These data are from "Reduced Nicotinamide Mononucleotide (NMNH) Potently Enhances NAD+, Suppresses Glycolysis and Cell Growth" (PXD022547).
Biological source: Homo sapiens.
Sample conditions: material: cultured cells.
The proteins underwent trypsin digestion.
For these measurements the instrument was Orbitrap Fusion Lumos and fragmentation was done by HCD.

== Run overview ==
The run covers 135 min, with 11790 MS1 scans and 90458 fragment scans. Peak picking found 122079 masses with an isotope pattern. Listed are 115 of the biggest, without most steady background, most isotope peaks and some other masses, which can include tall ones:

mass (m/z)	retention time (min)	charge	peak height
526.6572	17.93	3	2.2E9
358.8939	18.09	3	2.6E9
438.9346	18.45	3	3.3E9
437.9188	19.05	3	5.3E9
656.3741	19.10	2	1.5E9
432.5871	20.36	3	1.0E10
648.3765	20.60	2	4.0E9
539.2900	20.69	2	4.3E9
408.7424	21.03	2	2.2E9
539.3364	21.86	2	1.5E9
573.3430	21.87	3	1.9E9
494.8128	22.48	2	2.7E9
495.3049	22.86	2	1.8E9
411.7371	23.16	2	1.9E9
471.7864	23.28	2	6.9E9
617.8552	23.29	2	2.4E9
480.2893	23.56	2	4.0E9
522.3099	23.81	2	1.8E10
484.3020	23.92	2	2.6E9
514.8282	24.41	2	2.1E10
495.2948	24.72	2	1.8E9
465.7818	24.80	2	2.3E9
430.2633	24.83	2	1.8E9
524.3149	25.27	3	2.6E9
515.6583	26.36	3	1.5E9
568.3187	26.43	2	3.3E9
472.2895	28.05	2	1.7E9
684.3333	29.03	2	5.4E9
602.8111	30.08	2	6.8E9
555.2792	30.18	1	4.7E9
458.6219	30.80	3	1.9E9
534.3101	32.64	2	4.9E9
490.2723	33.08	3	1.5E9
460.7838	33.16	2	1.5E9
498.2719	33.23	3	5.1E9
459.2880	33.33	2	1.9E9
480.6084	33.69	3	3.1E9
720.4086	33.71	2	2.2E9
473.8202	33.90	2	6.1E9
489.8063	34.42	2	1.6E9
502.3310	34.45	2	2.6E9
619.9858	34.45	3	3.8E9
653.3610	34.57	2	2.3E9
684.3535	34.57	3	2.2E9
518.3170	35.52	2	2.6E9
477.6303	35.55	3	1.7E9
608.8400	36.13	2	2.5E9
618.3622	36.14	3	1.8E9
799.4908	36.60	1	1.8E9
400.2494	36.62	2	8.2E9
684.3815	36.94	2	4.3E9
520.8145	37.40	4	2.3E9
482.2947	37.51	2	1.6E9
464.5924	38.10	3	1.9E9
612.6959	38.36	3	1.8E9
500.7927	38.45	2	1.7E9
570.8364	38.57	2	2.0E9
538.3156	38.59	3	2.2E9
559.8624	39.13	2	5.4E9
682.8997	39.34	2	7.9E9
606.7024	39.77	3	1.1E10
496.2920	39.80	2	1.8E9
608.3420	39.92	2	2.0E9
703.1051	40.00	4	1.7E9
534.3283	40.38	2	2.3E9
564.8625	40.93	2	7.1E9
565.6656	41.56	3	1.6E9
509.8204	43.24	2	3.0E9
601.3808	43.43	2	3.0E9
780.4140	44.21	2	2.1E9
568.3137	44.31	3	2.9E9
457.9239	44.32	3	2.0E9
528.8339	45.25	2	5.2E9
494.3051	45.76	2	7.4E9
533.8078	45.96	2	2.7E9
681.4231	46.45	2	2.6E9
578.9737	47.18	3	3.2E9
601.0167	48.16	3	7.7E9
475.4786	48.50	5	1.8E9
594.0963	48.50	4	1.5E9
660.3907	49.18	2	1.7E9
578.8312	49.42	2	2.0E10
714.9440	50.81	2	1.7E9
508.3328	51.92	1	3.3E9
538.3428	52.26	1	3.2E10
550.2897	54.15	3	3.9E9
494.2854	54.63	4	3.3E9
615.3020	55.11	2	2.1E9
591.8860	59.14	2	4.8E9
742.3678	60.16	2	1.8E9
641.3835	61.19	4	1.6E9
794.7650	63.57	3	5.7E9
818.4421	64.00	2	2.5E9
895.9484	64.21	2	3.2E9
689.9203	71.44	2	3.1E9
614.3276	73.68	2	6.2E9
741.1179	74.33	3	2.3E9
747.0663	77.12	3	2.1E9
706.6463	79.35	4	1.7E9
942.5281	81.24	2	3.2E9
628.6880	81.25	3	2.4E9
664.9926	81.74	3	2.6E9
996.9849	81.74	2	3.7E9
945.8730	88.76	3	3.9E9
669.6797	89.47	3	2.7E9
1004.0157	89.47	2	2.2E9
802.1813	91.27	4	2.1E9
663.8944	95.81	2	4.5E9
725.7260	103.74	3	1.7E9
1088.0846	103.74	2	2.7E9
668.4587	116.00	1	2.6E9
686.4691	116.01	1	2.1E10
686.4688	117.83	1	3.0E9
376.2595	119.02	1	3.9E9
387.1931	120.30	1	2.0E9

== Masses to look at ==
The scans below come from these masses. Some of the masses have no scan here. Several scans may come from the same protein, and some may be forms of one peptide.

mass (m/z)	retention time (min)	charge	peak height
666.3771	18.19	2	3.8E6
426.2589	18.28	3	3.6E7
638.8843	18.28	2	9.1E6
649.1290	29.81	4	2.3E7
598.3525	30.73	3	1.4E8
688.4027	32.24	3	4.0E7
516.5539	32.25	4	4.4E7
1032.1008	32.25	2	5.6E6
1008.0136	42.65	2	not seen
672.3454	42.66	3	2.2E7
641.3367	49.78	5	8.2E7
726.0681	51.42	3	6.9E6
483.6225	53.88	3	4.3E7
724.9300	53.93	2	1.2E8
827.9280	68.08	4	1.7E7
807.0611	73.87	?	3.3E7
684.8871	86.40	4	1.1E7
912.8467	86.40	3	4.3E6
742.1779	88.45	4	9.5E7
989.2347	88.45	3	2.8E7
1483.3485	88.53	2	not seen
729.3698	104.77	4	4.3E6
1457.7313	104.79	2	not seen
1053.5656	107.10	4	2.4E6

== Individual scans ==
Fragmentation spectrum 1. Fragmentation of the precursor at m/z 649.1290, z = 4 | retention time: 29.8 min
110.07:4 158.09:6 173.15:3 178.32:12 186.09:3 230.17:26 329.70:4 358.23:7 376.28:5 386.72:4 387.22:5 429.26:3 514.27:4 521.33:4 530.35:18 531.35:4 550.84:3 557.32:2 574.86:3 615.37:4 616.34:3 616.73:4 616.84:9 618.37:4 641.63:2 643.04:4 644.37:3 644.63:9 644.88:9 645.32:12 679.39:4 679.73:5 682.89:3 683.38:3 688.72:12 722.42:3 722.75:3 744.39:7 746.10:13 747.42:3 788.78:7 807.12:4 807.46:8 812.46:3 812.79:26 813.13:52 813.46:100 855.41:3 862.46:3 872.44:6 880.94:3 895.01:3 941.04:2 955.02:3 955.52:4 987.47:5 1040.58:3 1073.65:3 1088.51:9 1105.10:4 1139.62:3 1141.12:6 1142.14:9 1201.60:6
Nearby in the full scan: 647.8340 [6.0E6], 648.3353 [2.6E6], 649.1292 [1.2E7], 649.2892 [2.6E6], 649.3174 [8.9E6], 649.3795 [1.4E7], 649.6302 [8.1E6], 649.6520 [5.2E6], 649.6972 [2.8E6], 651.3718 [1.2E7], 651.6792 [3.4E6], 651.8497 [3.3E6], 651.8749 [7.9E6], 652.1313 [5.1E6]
Assignment: (tmt)-QAGASVK(tmt)EESSSSK(tmt)PGK(tmt)
Match confidence: very high
Protein: WASH complex subunit 2A (WASHC2A, Q641Q2) (or a close relative)
Explained peaks: whole tag 230.17, b1+ 358.23, y1+ 376.28, b2+ 429.26, y3+ 530.35, y6++ 531.35, b7++ 550.84, b4+ 557.32, y7++ 574.86, b8++ 615.37, y8++ 618.37, precursor-H2O++++ 644.63, precursor-NH3++++ 644.88, y13+++ 679.73, y9++ 682.89, b14+++ 688.72, y15+++ 722.42, y16+++ 746.10, y10++ 747.42

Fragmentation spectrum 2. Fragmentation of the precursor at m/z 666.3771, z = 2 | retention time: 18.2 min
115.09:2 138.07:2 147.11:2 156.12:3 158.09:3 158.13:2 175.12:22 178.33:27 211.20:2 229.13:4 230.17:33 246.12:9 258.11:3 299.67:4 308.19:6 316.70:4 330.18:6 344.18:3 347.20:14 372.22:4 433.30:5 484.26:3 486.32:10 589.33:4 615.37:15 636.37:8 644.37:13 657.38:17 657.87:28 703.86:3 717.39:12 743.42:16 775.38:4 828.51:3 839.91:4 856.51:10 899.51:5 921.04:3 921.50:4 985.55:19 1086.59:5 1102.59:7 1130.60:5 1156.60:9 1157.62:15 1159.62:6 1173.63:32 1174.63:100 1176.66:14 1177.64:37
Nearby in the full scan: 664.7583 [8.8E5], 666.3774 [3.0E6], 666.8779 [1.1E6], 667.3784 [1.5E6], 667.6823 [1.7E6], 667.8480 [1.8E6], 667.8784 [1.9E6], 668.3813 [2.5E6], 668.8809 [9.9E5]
Assignment: (tmt)-KQEQLETAR
Match confidence: low
Lower-ranked matches: K(tmt)QEQLETAR (low)
The peaks do not settle the modification site.
Protein: Glycerol-3-phosphate dehydrogenase, mitochondrial (GPD2, P43304)
Explained peaks for the leading candidate: y1-NH3+ 158.09, y1+ 175.12, y2-NH3+ 229.13, whole tag 230.17, y3-NH3+ 330.18, LET internal 344.18, y3+ 347.20, b4++ 372.22, b2+ 486.32, y5+ 589.33, b3+ 615.37, precursor-H2O++ 657.38, y6+ 717.39, b4+ 743.42, a5+ 828.51, b5+ 856.51, b6+ 985.55, b7+ 1086.59

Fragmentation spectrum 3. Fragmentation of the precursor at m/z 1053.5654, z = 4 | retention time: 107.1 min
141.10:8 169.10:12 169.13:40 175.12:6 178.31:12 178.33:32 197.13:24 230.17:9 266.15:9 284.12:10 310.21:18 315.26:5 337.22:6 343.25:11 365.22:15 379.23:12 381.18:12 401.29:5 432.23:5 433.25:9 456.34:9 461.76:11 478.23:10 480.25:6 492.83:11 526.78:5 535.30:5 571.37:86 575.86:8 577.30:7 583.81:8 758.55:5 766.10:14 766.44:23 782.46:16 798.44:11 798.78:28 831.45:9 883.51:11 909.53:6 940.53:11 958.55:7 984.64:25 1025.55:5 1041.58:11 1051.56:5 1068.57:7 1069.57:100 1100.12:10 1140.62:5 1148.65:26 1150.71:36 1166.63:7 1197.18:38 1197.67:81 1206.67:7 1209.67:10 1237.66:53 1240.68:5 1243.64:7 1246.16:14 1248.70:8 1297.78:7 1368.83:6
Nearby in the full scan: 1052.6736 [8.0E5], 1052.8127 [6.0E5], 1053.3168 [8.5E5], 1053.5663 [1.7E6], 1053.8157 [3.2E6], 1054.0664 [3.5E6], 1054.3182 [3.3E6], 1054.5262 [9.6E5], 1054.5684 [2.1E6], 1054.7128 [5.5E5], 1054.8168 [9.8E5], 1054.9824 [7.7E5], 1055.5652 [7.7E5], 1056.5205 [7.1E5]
Assignment: (tmt)-ILDPNTGEPAPVLSSPPPADVSTFLAFPS(ph)PEK(tmt)LLR
Match confidence: very high
Protein: Ran GTPase-activating protein 1 (RANGAP1, P46060)
Explained peaks: PA-CO internal 141.10, PA internal 169.10, PV-CO internal 169.13, y1+ 175.12, PV internal 197.13, whole tag 230.17, PAP internal 266.15, GEP internal 284.12, PVL internal 310.21, a1+ 315.26, b1+ 343.25, PAPV internal 365.22, PPAD internal 381.18, y3+ 401.29, b2+ 456.34, PPPAD internal 478.23, PPADV internal 480.25, y6++ 492.83, b3+ 571.37, y8-H3PO4++ 575.86, PPPADV internal 577.30, y4+ 758.55, b5+ 782.46, b6+ 883.51, b7+ 940.53, y6+ 984.64, a8+ 1041.58, b8-H2O+ 1051.56, b8+ 1069.57, y18-H3PO4++ 1100.12, y19-H3PO4++ 1148.65, y8-H3PO4+ 1150.71, b9+ 1166.63, y20-H3PO4++ 1197.18, y20-H3PO4++ isotope 1197.67, a10+ 1209.67, b10+ 1237.66, y21-H3PO4++ 1240.68, y20++ 1246.16, y8+ 1248.70, y9-H3PO4+ 1297.78, y10-H3PO4+ 1368.83

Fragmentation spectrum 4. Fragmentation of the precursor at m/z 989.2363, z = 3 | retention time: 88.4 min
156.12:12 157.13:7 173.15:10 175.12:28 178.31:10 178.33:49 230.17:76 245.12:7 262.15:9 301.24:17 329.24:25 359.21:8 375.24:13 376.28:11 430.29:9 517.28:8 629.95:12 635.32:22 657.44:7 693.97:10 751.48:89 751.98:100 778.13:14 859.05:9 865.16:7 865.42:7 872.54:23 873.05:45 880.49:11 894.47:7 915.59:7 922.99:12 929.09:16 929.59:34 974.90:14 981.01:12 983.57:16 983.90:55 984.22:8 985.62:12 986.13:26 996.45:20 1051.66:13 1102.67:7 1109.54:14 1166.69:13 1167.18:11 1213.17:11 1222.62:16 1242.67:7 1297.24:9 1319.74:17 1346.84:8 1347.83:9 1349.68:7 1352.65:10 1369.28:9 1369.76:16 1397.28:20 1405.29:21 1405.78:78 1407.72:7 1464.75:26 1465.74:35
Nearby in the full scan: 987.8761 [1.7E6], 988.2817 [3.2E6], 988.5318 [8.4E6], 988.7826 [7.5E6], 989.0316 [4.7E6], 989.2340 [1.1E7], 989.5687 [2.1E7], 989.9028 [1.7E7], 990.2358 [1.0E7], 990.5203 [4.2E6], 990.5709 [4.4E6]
Assignment: (tmt)-VTIK(tmt)K(tmt)EDLELIMTEMEISR
Match confidence: very high
Protein: Huntingtin-interacting protein K (HYPK, Q9NX55)
Explained peaks: y1+ 175.12, whole tag 230.17, y2-NH3+ 245.12, y2+ 262.15, a1+ 301.24, b1+ 329.24, y3+ 375.24, b2+ 430.29, y5+ 635.32, b6++ 693.97, b7++ 751.48, b7++ isotope 751.98, b9++ 872.54, b9++ isotope 873.05, b10++ 929.09, b10++ isotope 929.59, precursor-NH3+++ 983.57, b11++ 985.62, b11++ isotope 986.13, y8+ 996.45, y9+ 1109.54, y10+ 1222.62, y12+ 1464.75, y12+ isotope 1465.74

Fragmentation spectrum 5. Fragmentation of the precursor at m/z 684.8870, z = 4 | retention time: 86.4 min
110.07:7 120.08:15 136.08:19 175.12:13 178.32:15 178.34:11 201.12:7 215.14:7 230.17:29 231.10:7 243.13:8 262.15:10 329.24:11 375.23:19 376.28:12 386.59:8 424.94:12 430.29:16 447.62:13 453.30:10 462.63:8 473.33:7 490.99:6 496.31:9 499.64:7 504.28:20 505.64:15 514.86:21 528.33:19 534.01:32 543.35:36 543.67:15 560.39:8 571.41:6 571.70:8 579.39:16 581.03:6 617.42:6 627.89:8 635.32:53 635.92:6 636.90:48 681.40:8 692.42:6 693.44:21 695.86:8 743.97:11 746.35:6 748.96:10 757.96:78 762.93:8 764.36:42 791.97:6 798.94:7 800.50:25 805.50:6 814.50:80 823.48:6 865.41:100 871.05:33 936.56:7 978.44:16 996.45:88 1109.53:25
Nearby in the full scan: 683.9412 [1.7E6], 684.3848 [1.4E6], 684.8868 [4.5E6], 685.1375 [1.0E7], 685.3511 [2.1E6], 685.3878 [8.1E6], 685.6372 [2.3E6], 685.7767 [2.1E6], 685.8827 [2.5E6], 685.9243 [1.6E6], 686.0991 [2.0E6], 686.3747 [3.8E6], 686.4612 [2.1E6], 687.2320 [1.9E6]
Compared with scan 4, the neutral mass is about 229.17 Da lighter. Recurring here: scan 4's y1+, y2+, y3+, y5+, y8+ and y9+. Shifted by that mass, divided by the ion's charge: that scan's b2+ to 201.12, b6++ to 579.39, b7++ to 636.90, b9++ to 757.96, b10++ to 814.50.
Assignment: VTIK(tmt)K(tmt)EDLELIMTEMEISR
Match confidence: very high
Protein: Huntingtin-interacting protein K (HYPK, Q9NX55)
Explained peaks: y1+ 175.12, b2+ 201.12, TI internal 215.14, whole tag 230.17, TE internal 231.10, LE internal 243.13, y2+ 262.15, y3+ 375.23, b6+++ 386.59, b7+++ 424.94, b8+++ 462.63, y4+ 504.28, b9+++ 505.64, b5++ 514.86, b6++ 579.39, b11+++ 581.03, b7-H2O++ 627.89, y5+ 635.32, b7++ 636.90, b8++ 693.44, y6-H2O+ 746.35, b9-H2O++ 748.96, b9++ 757.96, y6+ 764.36, b10-H2O++ 805.50, b10++ 814.50, y7+ 865.41, b11++ 871.05, b12++ 936.56, y8-H2O+ 978.44, y8+ 996.45, y9+ 1109.53

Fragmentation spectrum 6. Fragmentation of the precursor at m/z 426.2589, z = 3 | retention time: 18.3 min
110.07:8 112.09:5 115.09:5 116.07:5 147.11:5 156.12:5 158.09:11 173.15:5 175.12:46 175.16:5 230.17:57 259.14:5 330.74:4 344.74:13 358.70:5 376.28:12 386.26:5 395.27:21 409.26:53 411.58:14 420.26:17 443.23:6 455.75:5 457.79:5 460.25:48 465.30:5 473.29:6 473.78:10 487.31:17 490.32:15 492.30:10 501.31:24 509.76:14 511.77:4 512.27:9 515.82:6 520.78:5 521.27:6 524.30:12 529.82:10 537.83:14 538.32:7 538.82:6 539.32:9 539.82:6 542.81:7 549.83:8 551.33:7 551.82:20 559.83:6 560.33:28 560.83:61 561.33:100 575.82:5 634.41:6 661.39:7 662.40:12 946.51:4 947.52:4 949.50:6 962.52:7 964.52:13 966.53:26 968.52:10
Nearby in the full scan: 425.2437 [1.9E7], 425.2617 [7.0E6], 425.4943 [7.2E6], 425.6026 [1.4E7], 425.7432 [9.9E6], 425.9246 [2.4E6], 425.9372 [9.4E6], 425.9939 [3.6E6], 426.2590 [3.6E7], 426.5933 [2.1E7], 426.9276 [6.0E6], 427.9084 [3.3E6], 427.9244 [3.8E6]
Assignment: (tmt)-TK(tmt)EPSTR
Match confidence: very high
Protein: WASH complex subunit 2A (WASHC2A, Q641Q2) (or a close relative)
Explained peaks: imm. R-NH3 112.09, y1-NH3+ 158.09, y1+ 175.12, whole tag 230.17, y2-NH3+ 259.14, b2++ 344.74, b3++ 409.26, precursor-H2O+++ 420.26, y4-NH3+ 443.23, b4++ 457.79, y4+ 460.25, y6++ 473.78, b5-H2O++ 492.30, b5++ 501.31, b6++ 551.82

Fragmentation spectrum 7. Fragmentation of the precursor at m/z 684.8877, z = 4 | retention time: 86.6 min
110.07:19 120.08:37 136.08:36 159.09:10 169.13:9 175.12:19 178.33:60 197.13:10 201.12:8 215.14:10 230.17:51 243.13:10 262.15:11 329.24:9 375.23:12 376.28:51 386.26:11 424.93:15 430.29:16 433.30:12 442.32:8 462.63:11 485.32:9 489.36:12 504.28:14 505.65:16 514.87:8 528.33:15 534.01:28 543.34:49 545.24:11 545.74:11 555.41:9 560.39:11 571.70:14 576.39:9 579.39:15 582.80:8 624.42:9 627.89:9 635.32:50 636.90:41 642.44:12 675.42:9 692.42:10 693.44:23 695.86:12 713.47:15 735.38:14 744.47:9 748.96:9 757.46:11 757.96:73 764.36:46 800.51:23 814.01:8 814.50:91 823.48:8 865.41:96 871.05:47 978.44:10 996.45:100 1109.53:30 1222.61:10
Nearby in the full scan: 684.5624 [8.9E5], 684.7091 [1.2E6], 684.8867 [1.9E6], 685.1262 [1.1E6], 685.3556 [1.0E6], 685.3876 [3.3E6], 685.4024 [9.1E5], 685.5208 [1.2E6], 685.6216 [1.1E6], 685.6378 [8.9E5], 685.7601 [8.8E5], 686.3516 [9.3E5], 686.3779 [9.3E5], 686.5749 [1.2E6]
The same precursor as scan 5 and at about the same time. The peaks in common include that scan's y2+, y3+, y4+, y5+, y6+, y7+, y8+ and y9+.
Assignment: VTIK(tmt)K(tmt)EDLELIMTEMEISR
Match confidence: very high
Protein: Huntingtin-interacting protein K (HYPK, Q9NX55)
Explained peaks: y1+ 175.12, TI-H2O internal 197.13, b2+ 201.12, TI internal 215.14, whole tag 230.17, LE internal 243.13, y2+ 262.15, y3+ 375.23, b7+++ 424.93, b8+++ 462.63, y4+ 504.28, b9+++ 505.65, b5++ 514.87, b10+++ 543.34, b6++ 579.39, b7-H2O++ 627.89, y5+ 635.32, b7++ 636.90, b8++ 693.44, b9-H2O++ 748.96, b9++ 757.96, y6+ 764.36, b10++ 814.50, y7+ 865.41, b11++ 871.05, y8-H2O+ 978.44, y8+ 996.45, y9+ 1109.53, y10+ 1222.61

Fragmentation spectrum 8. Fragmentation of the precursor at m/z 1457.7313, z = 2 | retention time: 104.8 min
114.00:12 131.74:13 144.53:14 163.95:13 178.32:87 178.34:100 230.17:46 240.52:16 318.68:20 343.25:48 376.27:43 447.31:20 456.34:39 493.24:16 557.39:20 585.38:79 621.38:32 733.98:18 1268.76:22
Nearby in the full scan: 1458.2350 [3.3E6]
Assignment: (tmt)-LLEPSVGSLFGDDEDDDLFSSAK(tmt)
Match confidence: high
Protein: WASH complex subunit 2A (WASHC2A, Q641Q2) (or a close relative)
Explained peaks: whole tag 230.17, b1+ 343.25, y1+ 376.27, y2+ 447.31, b2+ 456.34, a3+ 557.39, b3+ 585.38, y4+ 621.38

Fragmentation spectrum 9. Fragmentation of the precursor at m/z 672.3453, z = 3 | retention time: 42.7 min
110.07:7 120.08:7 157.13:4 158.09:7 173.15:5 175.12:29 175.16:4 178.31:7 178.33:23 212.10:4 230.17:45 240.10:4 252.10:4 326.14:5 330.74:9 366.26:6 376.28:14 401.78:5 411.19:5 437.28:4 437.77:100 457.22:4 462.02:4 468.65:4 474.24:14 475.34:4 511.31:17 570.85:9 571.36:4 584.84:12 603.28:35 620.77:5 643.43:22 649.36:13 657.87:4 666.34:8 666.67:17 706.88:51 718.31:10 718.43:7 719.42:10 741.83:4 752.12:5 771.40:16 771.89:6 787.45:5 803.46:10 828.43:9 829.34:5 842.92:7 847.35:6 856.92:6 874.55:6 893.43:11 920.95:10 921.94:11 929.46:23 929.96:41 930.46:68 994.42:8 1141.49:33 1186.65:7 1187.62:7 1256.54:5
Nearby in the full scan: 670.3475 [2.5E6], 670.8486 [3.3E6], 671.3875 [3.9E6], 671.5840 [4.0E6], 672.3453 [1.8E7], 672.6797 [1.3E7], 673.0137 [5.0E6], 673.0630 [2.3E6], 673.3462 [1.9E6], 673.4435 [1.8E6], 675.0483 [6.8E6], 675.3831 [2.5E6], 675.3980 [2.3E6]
Assignment: (tmt)-TK(tmt)ADFFEDENGQR
Match confidence: very high
Protein: Fatty acid CoA ligase Acsl3 (ACSL3, O95573)
Explained peaks: imm. F 120.08, y1-NH3+ 158.09, y1+ 175.12, whole tag 230.17, b4++ 437.77, y4-NH3+ 457.22, y4+ 474.24, b5++ 511.31, b6++ 584.84, y5+ 603.28, b7++ 649.36, precursor-H2O+++ 666.34, precursor-NH3+++ 666.67, b8++ 706.88, y6+ 718.31, b9++ 771.40, b10++ 828.43, y7-H2O+ 829.34, y12++ 842.92, y7+ 847.35, b11++ 856.92, b4+ 874.55, b12++ 920.95, y8+ 994.42, y9+ 1141.49, y10+ 1256.54

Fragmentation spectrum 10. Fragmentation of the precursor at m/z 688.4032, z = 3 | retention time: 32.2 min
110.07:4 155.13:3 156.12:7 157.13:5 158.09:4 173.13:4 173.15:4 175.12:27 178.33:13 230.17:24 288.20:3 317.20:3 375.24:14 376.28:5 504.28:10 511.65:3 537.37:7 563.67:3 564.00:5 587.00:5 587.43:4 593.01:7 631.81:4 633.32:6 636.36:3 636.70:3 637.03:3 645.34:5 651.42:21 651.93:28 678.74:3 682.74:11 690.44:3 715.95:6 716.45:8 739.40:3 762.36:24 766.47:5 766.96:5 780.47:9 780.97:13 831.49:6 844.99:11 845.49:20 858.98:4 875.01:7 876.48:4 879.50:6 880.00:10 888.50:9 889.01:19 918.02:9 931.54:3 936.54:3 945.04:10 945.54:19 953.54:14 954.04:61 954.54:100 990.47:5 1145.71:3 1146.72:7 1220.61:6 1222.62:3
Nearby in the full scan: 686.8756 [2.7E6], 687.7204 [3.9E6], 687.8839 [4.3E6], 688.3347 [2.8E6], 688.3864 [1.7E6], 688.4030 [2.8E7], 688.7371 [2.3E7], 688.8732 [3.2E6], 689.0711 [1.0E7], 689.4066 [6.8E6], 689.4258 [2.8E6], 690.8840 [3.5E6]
Assignment: (tmt)-K(tmt)K(tmt)ELDEEESIR
Match confidence: very high
Protein: KIF-binding protein (KIFBP, Q96EK5)
Explained peaks: y1-NH3+ 158.09, y1+ 175.12, whole tag 230.17, y2+ 288.20, y3+ 375.24, y4+ 504.28, b3++ 537.37, b1+ 587.43, y5+ 633.32, b5++ 651.42, b5++ isotope 651.93, precursor-NH3+++ 682.74, b6++ 715.95, b6++ isotope 716.45, y6+ 762.36, b7++ 780.47, b7++ isotope 780.97, b8++ 844.99, b8++ isotope 845.49, b9-H2O++ 879.50, b9-H2O++ isotope 880.00, b9++ 888.50, b10-NH3++ 936.54, y8+ 990.47

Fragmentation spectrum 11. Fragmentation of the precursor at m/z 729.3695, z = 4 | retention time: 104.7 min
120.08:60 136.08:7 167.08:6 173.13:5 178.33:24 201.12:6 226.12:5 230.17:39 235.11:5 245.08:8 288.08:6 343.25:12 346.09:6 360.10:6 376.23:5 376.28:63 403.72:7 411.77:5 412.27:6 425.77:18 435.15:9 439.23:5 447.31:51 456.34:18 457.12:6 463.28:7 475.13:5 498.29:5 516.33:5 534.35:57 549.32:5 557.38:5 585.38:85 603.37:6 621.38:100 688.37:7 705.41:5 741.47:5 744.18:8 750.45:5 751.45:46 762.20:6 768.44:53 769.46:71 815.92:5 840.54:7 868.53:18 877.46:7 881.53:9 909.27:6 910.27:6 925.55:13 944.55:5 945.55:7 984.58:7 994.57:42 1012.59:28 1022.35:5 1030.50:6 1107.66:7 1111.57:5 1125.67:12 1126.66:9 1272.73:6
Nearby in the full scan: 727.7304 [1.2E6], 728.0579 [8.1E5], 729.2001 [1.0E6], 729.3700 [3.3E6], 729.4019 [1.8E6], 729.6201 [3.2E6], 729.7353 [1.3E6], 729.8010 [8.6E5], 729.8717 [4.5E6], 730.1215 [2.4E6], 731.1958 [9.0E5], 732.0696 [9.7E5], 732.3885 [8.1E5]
Same neutral mass as scan 8, at another charge and at about the same time. Recurring here: that scan's b1+, b2+, b3+, y1+, y2+ and y4+.
Assignment: (tmt)-LLEPSVGSLFGDDEDDDLFSSAK(tmt)
Match confidence: very high
Protein: WASH complex subunit 2A (WASHC2A, Q641Q2) (or a close relative)
Explained peaks: imm. F 120.08, SL-CO internal 173.13, SL internal 201.12, whole tag 230.17, FS internal 235.11, DE internal 245.08, GDD internal 288.08, b1+ 343.25, DDD internal 346.09, DDE internal 360.10, y1+ 376.28, FGDD internal 435.15, y2+ 447.31, b2+ 456.34, y3-H2O+ 516.33, y3+ 534.35, a3+ 557.38, b3+ 585.38, y4-H2O+ 603.37, y4+ 621.38, a5+ 741.47, b5-H2O+ 751.45, y5+ 768.44, b5+ 769.46, a6+ 840.54, b6+ 868.53, y6+ 881.53, b7+ 925.55, b8-H2O+ 994.57, b8+ 1012.59, b9-H2O+ 1107.66, y8+ 1111.57, b9+ 1125.67, b10+ 1272.73

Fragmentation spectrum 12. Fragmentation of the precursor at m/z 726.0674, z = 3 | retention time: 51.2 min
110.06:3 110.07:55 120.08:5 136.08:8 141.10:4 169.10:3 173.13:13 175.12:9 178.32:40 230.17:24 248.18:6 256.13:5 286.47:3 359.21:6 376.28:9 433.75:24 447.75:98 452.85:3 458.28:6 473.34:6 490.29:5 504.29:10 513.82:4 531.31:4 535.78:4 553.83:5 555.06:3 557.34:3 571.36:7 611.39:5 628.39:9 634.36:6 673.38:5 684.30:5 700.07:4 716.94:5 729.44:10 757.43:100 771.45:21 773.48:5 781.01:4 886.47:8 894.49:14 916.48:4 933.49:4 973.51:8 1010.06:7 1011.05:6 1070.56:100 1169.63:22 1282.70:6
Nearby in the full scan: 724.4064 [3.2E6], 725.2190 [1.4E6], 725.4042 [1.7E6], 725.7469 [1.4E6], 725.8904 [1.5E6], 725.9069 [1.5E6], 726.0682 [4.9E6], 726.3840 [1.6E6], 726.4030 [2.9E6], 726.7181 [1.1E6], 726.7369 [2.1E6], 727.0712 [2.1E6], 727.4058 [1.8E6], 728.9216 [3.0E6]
Assignment: (tmt)-EVLGEHIVPSDQQQIVR
Match confidence: very high
Protein: Probable RNA-binding protein EIF1AD (EIF1AD, Q8N9N8)
Explained peaks: imm. H 110.07, y1+ 175.12, whole tag 230.17, b1+ 359.21, b6++ 447.75, b2+ 458.28, b7++ 504.29, y9++ 535.78, b8++ 553.83, b3+ 571.36, b4+ 628.39, PSDQQQ internal 684.30, a5+ 729.44, b5+ 757.43, y6+ 771.45, y7+ 886.47, b6+ 894.49, y8+ 973.51, y9+ 1070.56, y10+ 1169.63, y11+ 1282.70

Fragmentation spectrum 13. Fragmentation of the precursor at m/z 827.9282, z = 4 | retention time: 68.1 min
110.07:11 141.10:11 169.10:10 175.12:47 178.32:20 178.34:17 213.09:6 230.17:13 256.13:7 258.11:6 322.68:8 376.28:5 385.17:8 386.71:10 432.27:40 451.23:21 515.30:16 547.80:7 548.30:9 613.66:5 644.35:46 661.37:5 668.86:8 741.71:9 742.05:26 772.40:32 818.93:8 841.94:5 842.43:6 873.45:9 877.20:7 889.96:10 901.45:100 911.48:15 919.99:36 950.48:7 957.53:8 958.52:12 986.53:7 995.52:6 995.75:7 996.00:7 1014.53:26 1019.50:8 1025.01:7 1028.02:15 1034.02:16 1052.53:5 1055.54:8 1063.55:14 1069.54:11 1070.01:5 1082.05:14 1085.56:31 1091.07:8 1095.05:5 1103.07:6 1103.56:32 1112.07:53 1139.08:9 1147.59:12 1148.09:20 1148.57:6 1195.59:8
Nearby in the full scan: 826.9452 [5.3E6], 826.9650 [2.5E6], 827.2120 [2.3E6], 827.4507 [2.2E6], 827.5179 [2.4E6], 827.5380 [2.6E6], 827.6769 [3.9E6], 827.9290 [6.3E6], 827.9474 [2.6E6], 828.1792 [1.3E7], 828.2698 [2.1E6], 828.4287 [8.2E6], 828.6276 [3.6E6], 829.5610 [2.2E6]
Assignment: (tmt)-TTPDQELAPASEPVWERPWSVEEIRR isolated at M+1
Match confidence: high
Protein: WASH complex subunit 2A (WASHC2A, Q641Q2)
Explained peaks: AP-CO internal 141.10, AP internal 169.10, y1+ 175.12, PD internal 213.09, whole tag 230.17, PAS internal 256.13, QE internal 258.11, PASE internal 385.17, b2+ 432.27, y14+++ 613.66, b4+ 644.35, y18+++ 741.71, y18+++ isotope 742.05, b5+ 772.40, a6+ 873.45, b6+ 901.45, y14-NH3++ 911.48, y14++ 919.99, b7+ 1014.53, y16++ 1028.02, y17++ 1063.55, b8+ 1085.56, y18-H2O++ 1103.07, y18-NH3++ 1103.56, y18++ 1112.07, y19-NH3++ 1139.08, y19++ 1147.59, y19++ isotope 1148.09

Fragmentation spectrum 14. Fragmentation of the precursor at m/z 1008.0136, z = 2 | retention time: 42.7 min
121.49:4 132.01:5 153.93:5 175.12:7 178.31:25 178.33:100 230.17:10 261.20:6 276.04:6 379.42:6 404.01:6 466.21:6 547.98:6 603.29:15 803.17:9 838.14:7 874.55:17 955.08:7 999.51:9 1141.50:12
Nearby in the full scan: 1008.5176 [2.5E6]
The same neutral mass as scan 9, at another charge and at about the same time. The peaks in common include that scan's b4+, y1+, y5+ and y9+.
Assignment: (tmt)-TK(tmt)ADFFEDENGQR
Match confidence: high
Protein: Fatty acid CoA ligase Acsl3 (ACSL3, O95573)
Explained peaks: y1+ 175.12, whole tag 230.17, y5+ 603.29, b4+ 874.55, precursor-NH3++ 999.51, y9+ 1141.50

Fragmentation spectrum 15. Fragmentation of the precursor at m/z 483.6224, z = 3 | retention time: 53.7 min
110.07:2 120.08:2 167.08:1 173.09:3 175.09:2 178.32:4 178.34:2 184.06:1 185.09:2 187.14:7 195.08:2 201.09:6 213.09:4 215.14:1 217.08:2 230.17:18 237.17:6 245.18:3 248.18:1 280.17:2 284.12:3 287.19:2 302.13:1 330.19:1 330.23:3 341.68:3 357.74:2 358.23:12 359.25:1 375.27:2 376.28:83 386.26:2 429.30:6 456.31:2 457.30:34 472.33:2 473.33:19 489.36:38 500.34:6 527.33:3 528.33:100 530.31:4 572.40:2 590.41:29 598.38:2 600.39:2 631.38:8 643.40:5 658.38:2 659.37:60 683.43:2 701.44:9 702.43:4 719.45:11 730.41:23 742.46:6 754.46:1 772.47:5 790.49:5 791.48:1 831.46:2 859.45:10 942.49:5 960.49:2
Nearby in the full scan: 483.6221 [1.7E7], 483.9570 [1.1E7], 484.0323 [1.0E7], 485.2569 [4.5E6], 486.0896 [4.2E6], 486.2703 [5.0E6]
Assignment: (tmt)-GAVAMAETLK(tmt)
Match confidence: very high
Protein: Ran GTPase-activating protein 1 (RANGAP1, P46060)
Explained peaks: AE-CO internal 173.09, TL-CO internal 187.14, AE internal 201.09, TL internal 215.14, whole tag 230.17, y2++ 245.18, AET-H2O internal 284.12, b1+ 287.19, AET internal 302.13, a2+ 330.23, b2+ 358.23, y1-NH3+ 359.25, y1+ 376.28, a3+ 429.30, b3+ 457.30, y2+ 489.36, a4+ 500.34, b4+ 528.33, y3-H2O+ 572.40, y3+ 590.41, a5+ 631.38, b5+ 659.37, y4-H2O+ 701.44, y4-NH3+ 702.43, y4+ 719.45, b6+ 730.41, y5-H2O+ 772.47, y5+ 790.49, a7+ 831.46, b7+ 859.45, b8-H2O+ 942.49, b8+ 960.49

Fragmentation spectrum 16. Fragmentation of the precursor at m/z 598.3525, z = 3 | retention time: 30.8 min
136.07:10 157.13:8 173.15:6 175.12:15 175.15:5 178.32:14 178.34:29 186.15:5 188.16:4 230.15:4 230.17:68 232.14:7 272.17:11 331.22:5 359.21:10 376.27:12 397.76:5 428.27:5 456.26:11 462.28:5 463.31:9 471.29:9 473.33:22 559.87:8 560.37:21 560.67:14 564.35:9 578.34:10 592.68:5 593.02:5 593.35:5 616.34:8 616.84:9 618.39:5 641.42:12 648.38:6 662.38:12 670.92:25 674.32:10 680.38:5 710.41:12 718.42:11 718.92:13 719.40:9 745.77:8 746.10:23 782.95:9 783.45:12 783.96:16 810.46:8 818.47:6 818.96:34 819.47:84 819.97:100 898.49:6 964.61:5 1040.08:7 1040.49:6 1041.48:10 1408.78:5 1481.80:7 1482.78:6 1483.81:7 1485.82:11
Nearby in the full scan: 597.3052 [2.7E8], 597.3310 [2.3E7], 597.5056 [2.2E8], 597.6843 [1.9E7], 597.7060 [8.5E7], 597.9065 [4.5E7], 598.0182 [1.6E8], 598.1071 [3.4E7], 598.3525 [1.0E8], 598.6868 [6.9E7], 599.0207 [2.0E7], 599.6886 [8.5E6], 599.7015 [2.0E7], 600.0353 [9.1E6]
Assignment: no reliable match

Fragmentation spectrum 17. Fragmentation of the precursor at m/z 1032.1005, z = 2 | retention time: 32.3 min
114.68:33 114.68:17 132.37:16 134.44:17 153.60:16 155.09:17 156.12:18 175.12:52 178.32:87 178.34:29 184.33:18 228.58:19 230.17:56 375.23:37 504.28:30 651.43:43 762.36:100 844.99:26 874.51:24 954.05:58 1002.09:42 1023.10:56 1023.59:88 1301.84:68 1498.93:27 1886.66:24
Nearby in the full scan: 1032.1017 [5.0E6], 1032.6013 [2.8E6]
The same neutral mass as scan 10, in a different charge state and at about the same time. The peaks in common include scan 10's b5++, b8++, y1+, y3+, y4+ and y6+.
Assignment: (tmt)-K(tmt)K(tmt)ELDEEESIR
Match confidence: high
Protein: KIF-binding protein (KIFBP, Q96EK5)
Explained peaks: y1+ 175.12, whole tag 230.17, y3+ 375.23, y4+ 504.28, b5++ 651.43, y6+ 762.36, b8++ 844.99, precursor-H2O++ 1023.10, precursor-NH3++ 1023.59, b5+ 1301.84

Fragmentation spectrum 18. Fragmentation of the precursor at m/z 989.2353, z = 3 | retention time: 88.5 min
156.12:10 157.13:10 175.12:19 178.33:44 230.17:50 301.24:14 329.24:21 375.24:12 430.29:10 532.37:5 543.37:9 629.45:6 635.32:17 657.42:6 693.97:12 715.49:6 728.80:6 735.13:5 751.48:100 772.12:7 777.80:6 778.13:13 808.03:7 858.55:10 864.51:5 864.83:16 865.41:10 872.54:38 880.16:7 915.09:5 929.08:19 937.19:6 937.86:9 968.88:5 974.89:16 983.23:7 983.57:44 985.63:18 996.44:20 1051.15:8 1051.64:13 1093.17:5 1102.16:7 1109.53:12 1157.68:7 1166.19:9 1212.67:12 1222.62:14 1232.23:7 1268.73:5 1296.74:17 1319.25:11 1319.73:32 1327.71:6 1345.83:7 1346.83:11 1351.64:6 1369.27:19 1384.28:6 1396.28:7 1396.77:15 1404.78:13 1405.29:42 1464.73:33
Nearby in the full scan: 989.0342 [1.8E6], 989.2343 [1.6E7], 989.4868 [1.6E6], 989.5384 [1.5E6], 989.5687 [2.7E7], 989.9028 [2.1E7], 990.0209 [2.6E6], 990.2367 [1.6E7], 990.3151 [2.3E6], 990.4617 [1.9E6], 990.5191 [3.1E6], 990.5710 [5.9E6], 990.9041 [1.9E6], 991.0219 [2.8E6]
The same precursor as scan 4 and at about the same time. Shared peaks include scan 4's b11++, y1+, y3+, y5+, y8+, y9+, y10+ and y12+.
Assignment: (tmt)-VTIK(tmt)K(tmt)EDLELIMTEMEISR
Match confidence: very high
Protein: Huntingtin-interacting protein K (HYPK, Q9NX55)
Explained peaks: y1+ 175.12, whole tag 230.17, a1+ 301.24, b1+ 329.24, y3+ 375.24, b2+ 430.29, b3+ 543.37, b5++ 629.45, y5+ 635.32, b6++ 693.97, b7++ 751.48, b8++ 808.03, y7+ 865.41, b9++ 872.54, b10++ 929.08, precursor-H2O+++ 983.23, precursor-NH3+++ 983.57, b11++ 985.63, y8+ 996.44, b12++ 1051.15, b13-NH3++ 1093.17, y9+ 1109.53, b14-NH3++ 1157.68, b14++ 1166.19, y10+ 1222.62, y18++ 1319.25, b18++ 1396.28, y12+ 1464.73

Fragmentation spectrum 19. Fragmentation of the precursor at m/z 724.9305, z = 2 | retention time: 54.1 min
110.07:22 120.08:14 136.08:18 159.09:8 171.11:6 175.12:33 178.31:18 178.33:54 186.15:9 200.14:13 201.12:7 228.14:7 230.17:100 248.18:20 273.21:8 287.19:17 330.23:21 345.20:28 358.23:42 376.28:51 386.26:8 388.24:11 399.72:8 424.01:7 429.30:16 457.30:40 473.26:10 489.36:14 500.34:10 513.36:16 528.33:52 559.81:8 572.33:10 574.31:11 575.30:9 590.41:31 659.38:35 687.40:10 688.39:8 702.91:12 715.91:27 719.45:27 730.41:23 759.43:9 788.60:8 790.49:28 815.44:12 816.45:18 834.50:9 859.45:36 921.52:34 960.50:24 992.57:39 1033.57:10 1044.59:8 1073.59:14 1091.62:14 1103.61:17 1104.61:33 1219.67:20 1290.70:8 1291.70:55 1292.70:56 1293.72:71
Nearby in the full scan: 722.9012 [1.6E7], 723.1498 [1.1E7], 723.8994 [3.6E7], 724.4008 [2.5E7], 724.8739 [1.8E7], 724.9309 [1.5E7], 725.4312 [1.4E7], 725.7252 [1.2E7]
Same neutral mass as scan 15, at another charge and at about the same time. Shared peaks include scan 15's b6+, b7+, b8+, y1+, y2+, y3+, y4+ and y5+.
Assignment: (tmt)-GAVAMAETLK(tmt)
Match confidence: very high
Protein: Ran GTPase-activating protein 1 (RANGAP1, P46060)
Explained peaks: whole tag 230.17, b1+ 287.19, a2+ 330.23, b2+ 358.23, y1+ 376.28, a3+ 429.30, b3+ 457.30, y2+ 489.36, a4+ 500.34, b4+ 528.33, y3+ 590.41, b5+ 659.38, y4+ 719.45, b6+ 730.41, y5+ 790.49, b7+ 859.45, y6+ 921.52, b8+ 960.50, y7+ 992.57, b9+ 1073.59

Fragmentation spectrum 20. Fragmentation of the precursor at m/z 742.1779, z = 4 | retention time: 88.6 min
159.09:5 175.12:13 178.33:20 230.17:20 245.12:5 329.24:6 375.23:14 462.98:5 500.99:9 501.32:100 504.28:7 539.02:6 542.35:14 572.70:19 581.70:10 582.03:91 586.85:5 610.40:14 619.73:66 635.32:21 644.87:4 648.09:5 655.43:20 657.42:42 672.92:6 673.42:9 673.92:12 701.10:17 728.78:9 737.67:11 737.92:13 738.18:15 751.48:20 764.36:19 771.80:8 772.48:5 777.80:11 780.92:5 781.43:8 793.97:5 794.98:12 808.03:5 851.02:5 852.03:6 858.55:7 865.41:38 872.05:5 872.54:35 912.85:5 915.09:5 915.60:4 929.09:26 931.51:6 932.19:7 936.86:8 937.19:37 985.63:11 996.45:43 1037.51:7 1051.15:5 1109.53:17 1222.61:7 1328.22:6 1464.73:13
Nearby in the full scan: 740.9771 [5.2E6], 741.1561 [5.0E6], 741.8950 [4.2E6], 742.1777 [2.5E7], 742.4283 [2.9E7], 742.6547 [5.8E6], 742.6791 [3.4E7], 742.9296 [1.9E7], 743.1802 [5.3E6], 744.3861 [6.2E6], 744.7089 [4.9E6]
Same neutral mass as scan 18, in a different charge state and at about the same time. The peaks in common include that scan's y1+, y3+, y5+, y7+, y8+, y9+, y10+ and y12+.
Assignment: (tmt)-VTIK(tmt)K(tmt)EDLELIMTEMEISR
Match confidence: very high
Protein: Huntingtin-interacting protein K (HYPK, Q9NX55)
Explained peaks: y1+ 175.12, whole tag 230.17, y2-NH3+ 245.12, b1+ 329.24, y3+ 375.23, b6+++ 462.98, b7+++ 501.32, y4+ 504.28, b8+++ 539.02, b9+++ 582.03, b10+++ 619.73, y5+ 635.32, b11+++ 657.42, b12+++ 701.10, precursor-H2O++++ 737.67, precursor-NH3++++ 737.92, precursor-NH3++++ isotope 738.18, b7++ 751.48, y6+ 764.36, b14+++ 777.80, b8++ 808.03, y7+ 865.41, b9++ 872.54, b10++ 929.09, b11++ 985.63, y8+ 996.45, b12++ 1051.15, y9+ 1109.53, y10+ 1222.61, y12+ 1464.73

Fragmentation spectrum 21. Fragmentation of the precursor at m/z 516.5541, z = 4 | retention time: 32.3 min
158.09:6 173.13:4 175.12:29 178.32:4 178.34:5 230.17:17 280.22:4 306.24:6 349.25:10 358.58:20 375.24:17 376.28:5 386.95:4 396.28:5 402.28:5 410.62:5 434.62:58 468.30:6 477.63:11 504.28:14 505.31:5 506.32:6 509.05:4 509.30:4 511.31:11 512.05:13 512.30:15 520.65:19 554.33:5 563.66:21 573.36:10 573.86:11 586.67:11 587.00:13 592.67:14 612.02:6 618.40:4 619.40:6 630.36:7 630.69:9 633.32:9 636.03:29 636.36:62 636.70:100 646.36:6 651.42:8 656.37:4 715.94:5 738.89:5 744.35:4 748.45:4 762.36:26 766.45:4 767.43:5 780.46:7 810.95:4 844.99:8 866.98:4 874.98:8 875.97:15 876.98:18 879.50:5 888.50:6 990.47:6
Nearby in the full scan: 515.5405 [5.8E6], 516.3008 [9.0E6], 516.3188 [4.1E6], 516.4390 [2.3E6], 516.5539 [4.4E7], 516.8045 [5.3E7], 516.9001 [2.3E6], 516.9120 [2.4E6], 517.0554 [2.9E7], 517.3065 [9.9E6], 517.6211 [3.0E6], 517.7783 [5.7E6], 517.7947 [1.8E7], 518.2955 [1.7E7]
Same neutral mass as scan 10, in a different charge state and at about the same time. Recurring here: scan 10's b8++, b9++, y1+, y3+, y4+, y5+, y6+ and y8+.
Assignment: (tmt)-K(tmt)K(tmt)ELDEEESIR
Match confidence: very high
Protein: KIF-binding protein (KIFBP, Q96EK5)
Explained peaks: y1-NH3+ 158.09, y1+ 175.12, whole tag 230.17, b3+++ 358.58, y3+ 375.24, b4+++ 396.28, b5+++ 434.62, b6+++ 477.63, y4+ 504.28, precursor-H2O++++ 512.05, precursor-NH3++++ 512.30, b7+++ 520.65, b8+++ 563.66, b9+++ 592.67, y5+ 633.32, b5++ 651.42, b6++ 715.94, y10++ 738.89, y6-H2O+ 744.35, y6+ 762.36, b7++ 780.46, b8++ 844.99, b9-H2O++ 879.50, b9++ 888.50, y8+ 990.47

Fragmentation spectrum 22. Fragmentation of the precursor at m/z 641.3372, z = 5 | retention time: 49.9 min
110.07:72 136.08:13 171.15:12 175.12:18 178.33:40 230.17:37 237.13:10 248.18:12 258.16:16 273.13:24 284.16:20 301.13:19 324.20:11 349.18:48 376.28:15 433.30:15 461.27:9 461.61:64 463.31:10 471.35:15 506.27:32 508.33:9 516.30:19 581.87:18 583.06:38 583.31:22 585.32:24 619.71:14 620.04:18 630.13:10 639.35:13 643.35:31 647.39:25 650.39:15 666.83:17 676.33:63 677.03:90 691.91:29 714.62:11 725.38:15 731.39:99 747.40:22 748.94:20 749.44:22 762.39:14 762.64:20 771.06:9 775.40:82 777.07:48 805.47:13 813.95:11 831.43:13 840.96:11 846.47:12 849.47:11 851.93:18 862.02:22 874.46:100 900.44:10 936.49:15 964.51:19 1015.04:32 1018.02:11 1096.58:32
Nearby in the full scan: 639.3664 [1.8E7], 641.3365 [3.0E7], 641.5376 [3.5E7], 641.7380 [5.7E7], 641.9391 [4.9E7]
Assignment: (tmt)-GQTC(cam)VVHYTGMLEDGK(tmt)K(tmt)FDSSR
Match confidence: very high
Protein: Peptidyl-prolyl cis-trans isomerase FKBP1A (FKBP1A, P62942)
Explained peaks: imm. H 110.07, imm. Y 136.08, y1+ 175.12, whole tag 230.17, VH internal 237.13, HY-CO internal 273.13, HY internal 301.13, y3+ 349.18, y8+++ 461.61, b7++ 506.27, b3+ 516.30, y13+++ 643.35, b10++ 666.83, b4+ 676.33, y14+++ 677.03, y8++ 691.91, y15+++ 731.39, a5+ 747.40, b5+ 775.40, y16+++ 777.07, y10++ 813.95, a6+ 846.47, b6+ 874.46, y13++ 964.51, y14++ 1015.04, y15++ 1096.58

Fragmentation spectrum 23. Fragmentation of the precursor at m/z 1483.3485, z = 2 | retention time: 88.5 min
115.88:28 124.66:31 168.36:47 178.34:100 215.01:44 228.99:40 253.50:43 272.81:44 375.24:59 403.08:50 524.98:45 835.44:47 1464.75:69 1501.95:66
Assignment: (tmt)-VTIK(tmt)K(tmt)EDLELIMTEMEISR
Match confidence: low
Protein: Huntingtin-interacting protein K (HYPK, Q9NX55), if the peptide is right
Explained peaks: y3+ 375.24, y12+ 1464.75, b7+ 1501.95

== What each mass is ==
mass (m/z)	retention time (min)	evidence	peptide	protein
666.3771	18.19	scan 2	(tmt)-KQEQLETAR (site uncertain)	GPD2
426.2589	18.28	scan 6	(tmt)-TK(tmt)EPSTR	WASHC2A (or a close relative)
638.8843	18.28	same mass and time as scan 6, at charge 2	(tmt)-TK(tmt)EPSTR	WASHC2A (or a close relative)
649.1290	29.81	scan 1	(tmt)-QAGASVK(tmt)EESSSSK(tmt)PGK(tmt)	WASHC2A (or a close relative)
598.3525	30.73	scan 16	unknown	-
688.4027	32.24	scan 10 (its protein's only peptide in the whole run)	(tmt)-K(tmt)K(tmt)ELDEEESIR	KIFBP (rests on one peptide)
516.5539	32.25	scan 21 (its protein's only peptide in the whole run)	(tmt)-K(tmt)K(tmt)ELDEEESIR	KIFBP (rests on one peptide)
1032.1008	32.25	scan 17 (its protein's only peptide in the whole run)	(tmt)-K(tmt)K(tmt)ELDEEESIR	KIFBP (rests on one peptide)
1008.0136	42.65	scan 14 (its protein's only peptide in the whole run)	(tmt)-TK(tmt)ADFFEDENGQR	ACSL3 (rests on one peptide)
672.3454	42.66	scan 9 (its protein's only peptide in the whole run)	(tmt)-TK(tmt)ADFFEDENGQR	ACSL3 (rests on one peptide)
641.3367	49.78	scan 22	(tmt)-GQTC(cam)VVHYTGMLEDGK(tmt)K(tmt)FDSSR	FKBP1A
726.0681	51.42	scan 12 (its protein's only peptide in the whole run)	(tmt)-EVLGEHIVPSDQQQIVR	EIF1AD (rests on one peptide)
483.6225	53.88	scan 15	(tmt)-GAVAMAETLK(tmt)	RANGAP1
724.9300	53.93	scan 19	(tmt)-GAVAMAETLK(tmt)	RANGAP1
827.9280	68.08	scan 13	(tmt)-TTPDQELAPASEPVWERPWSVEEIRR isolated at M+1	WASHC2A
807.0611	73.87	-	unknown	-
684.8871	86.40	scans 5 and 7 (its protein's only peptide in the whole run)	VTIK(tmt)K(tmt)EDLELIMTEMEISR	HYPK (rests on one peptide)
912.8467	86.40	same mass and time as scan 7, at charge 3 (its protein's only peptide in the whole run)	VTIK(tmt)K(tmt)EDLELIMTEMEISR	HYPK (rests on one peptide)
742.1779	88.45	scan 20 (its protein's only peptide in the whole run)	(tmt)-VTIK(tmt)K(tmt)EDLELIMTEMEISR	HYPK (rests on one peptide)
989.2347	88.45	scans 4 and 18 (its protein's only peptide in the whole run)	(tmt)-VTIK(tmt)K(tmt)EDLELIMTEMEISR	HYPK (rests on one peptide)
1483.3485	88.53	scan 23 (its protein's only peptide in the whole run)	(tmt)-VTIK(tmt)K(tmt)EDLELIMTEMEISR (uncertain)	HYPK, if the peptide is right (rests on one peptide)
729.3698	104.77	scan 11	(tmt)-LLEPSVGSLFGDDEDDDLFSSAK(tmt)	WASHC2A (or a close relative)
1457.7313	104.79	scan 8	(tmt)-LLEPSVGSLFGDDEDDDLFSSAK(tmt)	WASHC2A (or a close relative)
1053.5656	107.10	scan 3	(tmt)-ILDPNTGEPAPVLSSPPPADVSTFLAFPS(ph)PEK(tmt)LLR	RANGAP1

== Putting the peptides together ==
- Scans 1, 6, 8, 11 and 13: 4 peptides of WASH complex subunit 2A (WASHC2A, Q641Q2). These scans cover residues 5-30, 386-402, 870-892 and 947-953 of its 1341 residues. 3 of the peptides could also come from a close relative.
- Scans 3, 15 and 19: 2 peptides of Ran GTPase-activating protein 1 (RANGAP1, P46060). These scans cover residues 252-261 and 414-448 of its 587 residues.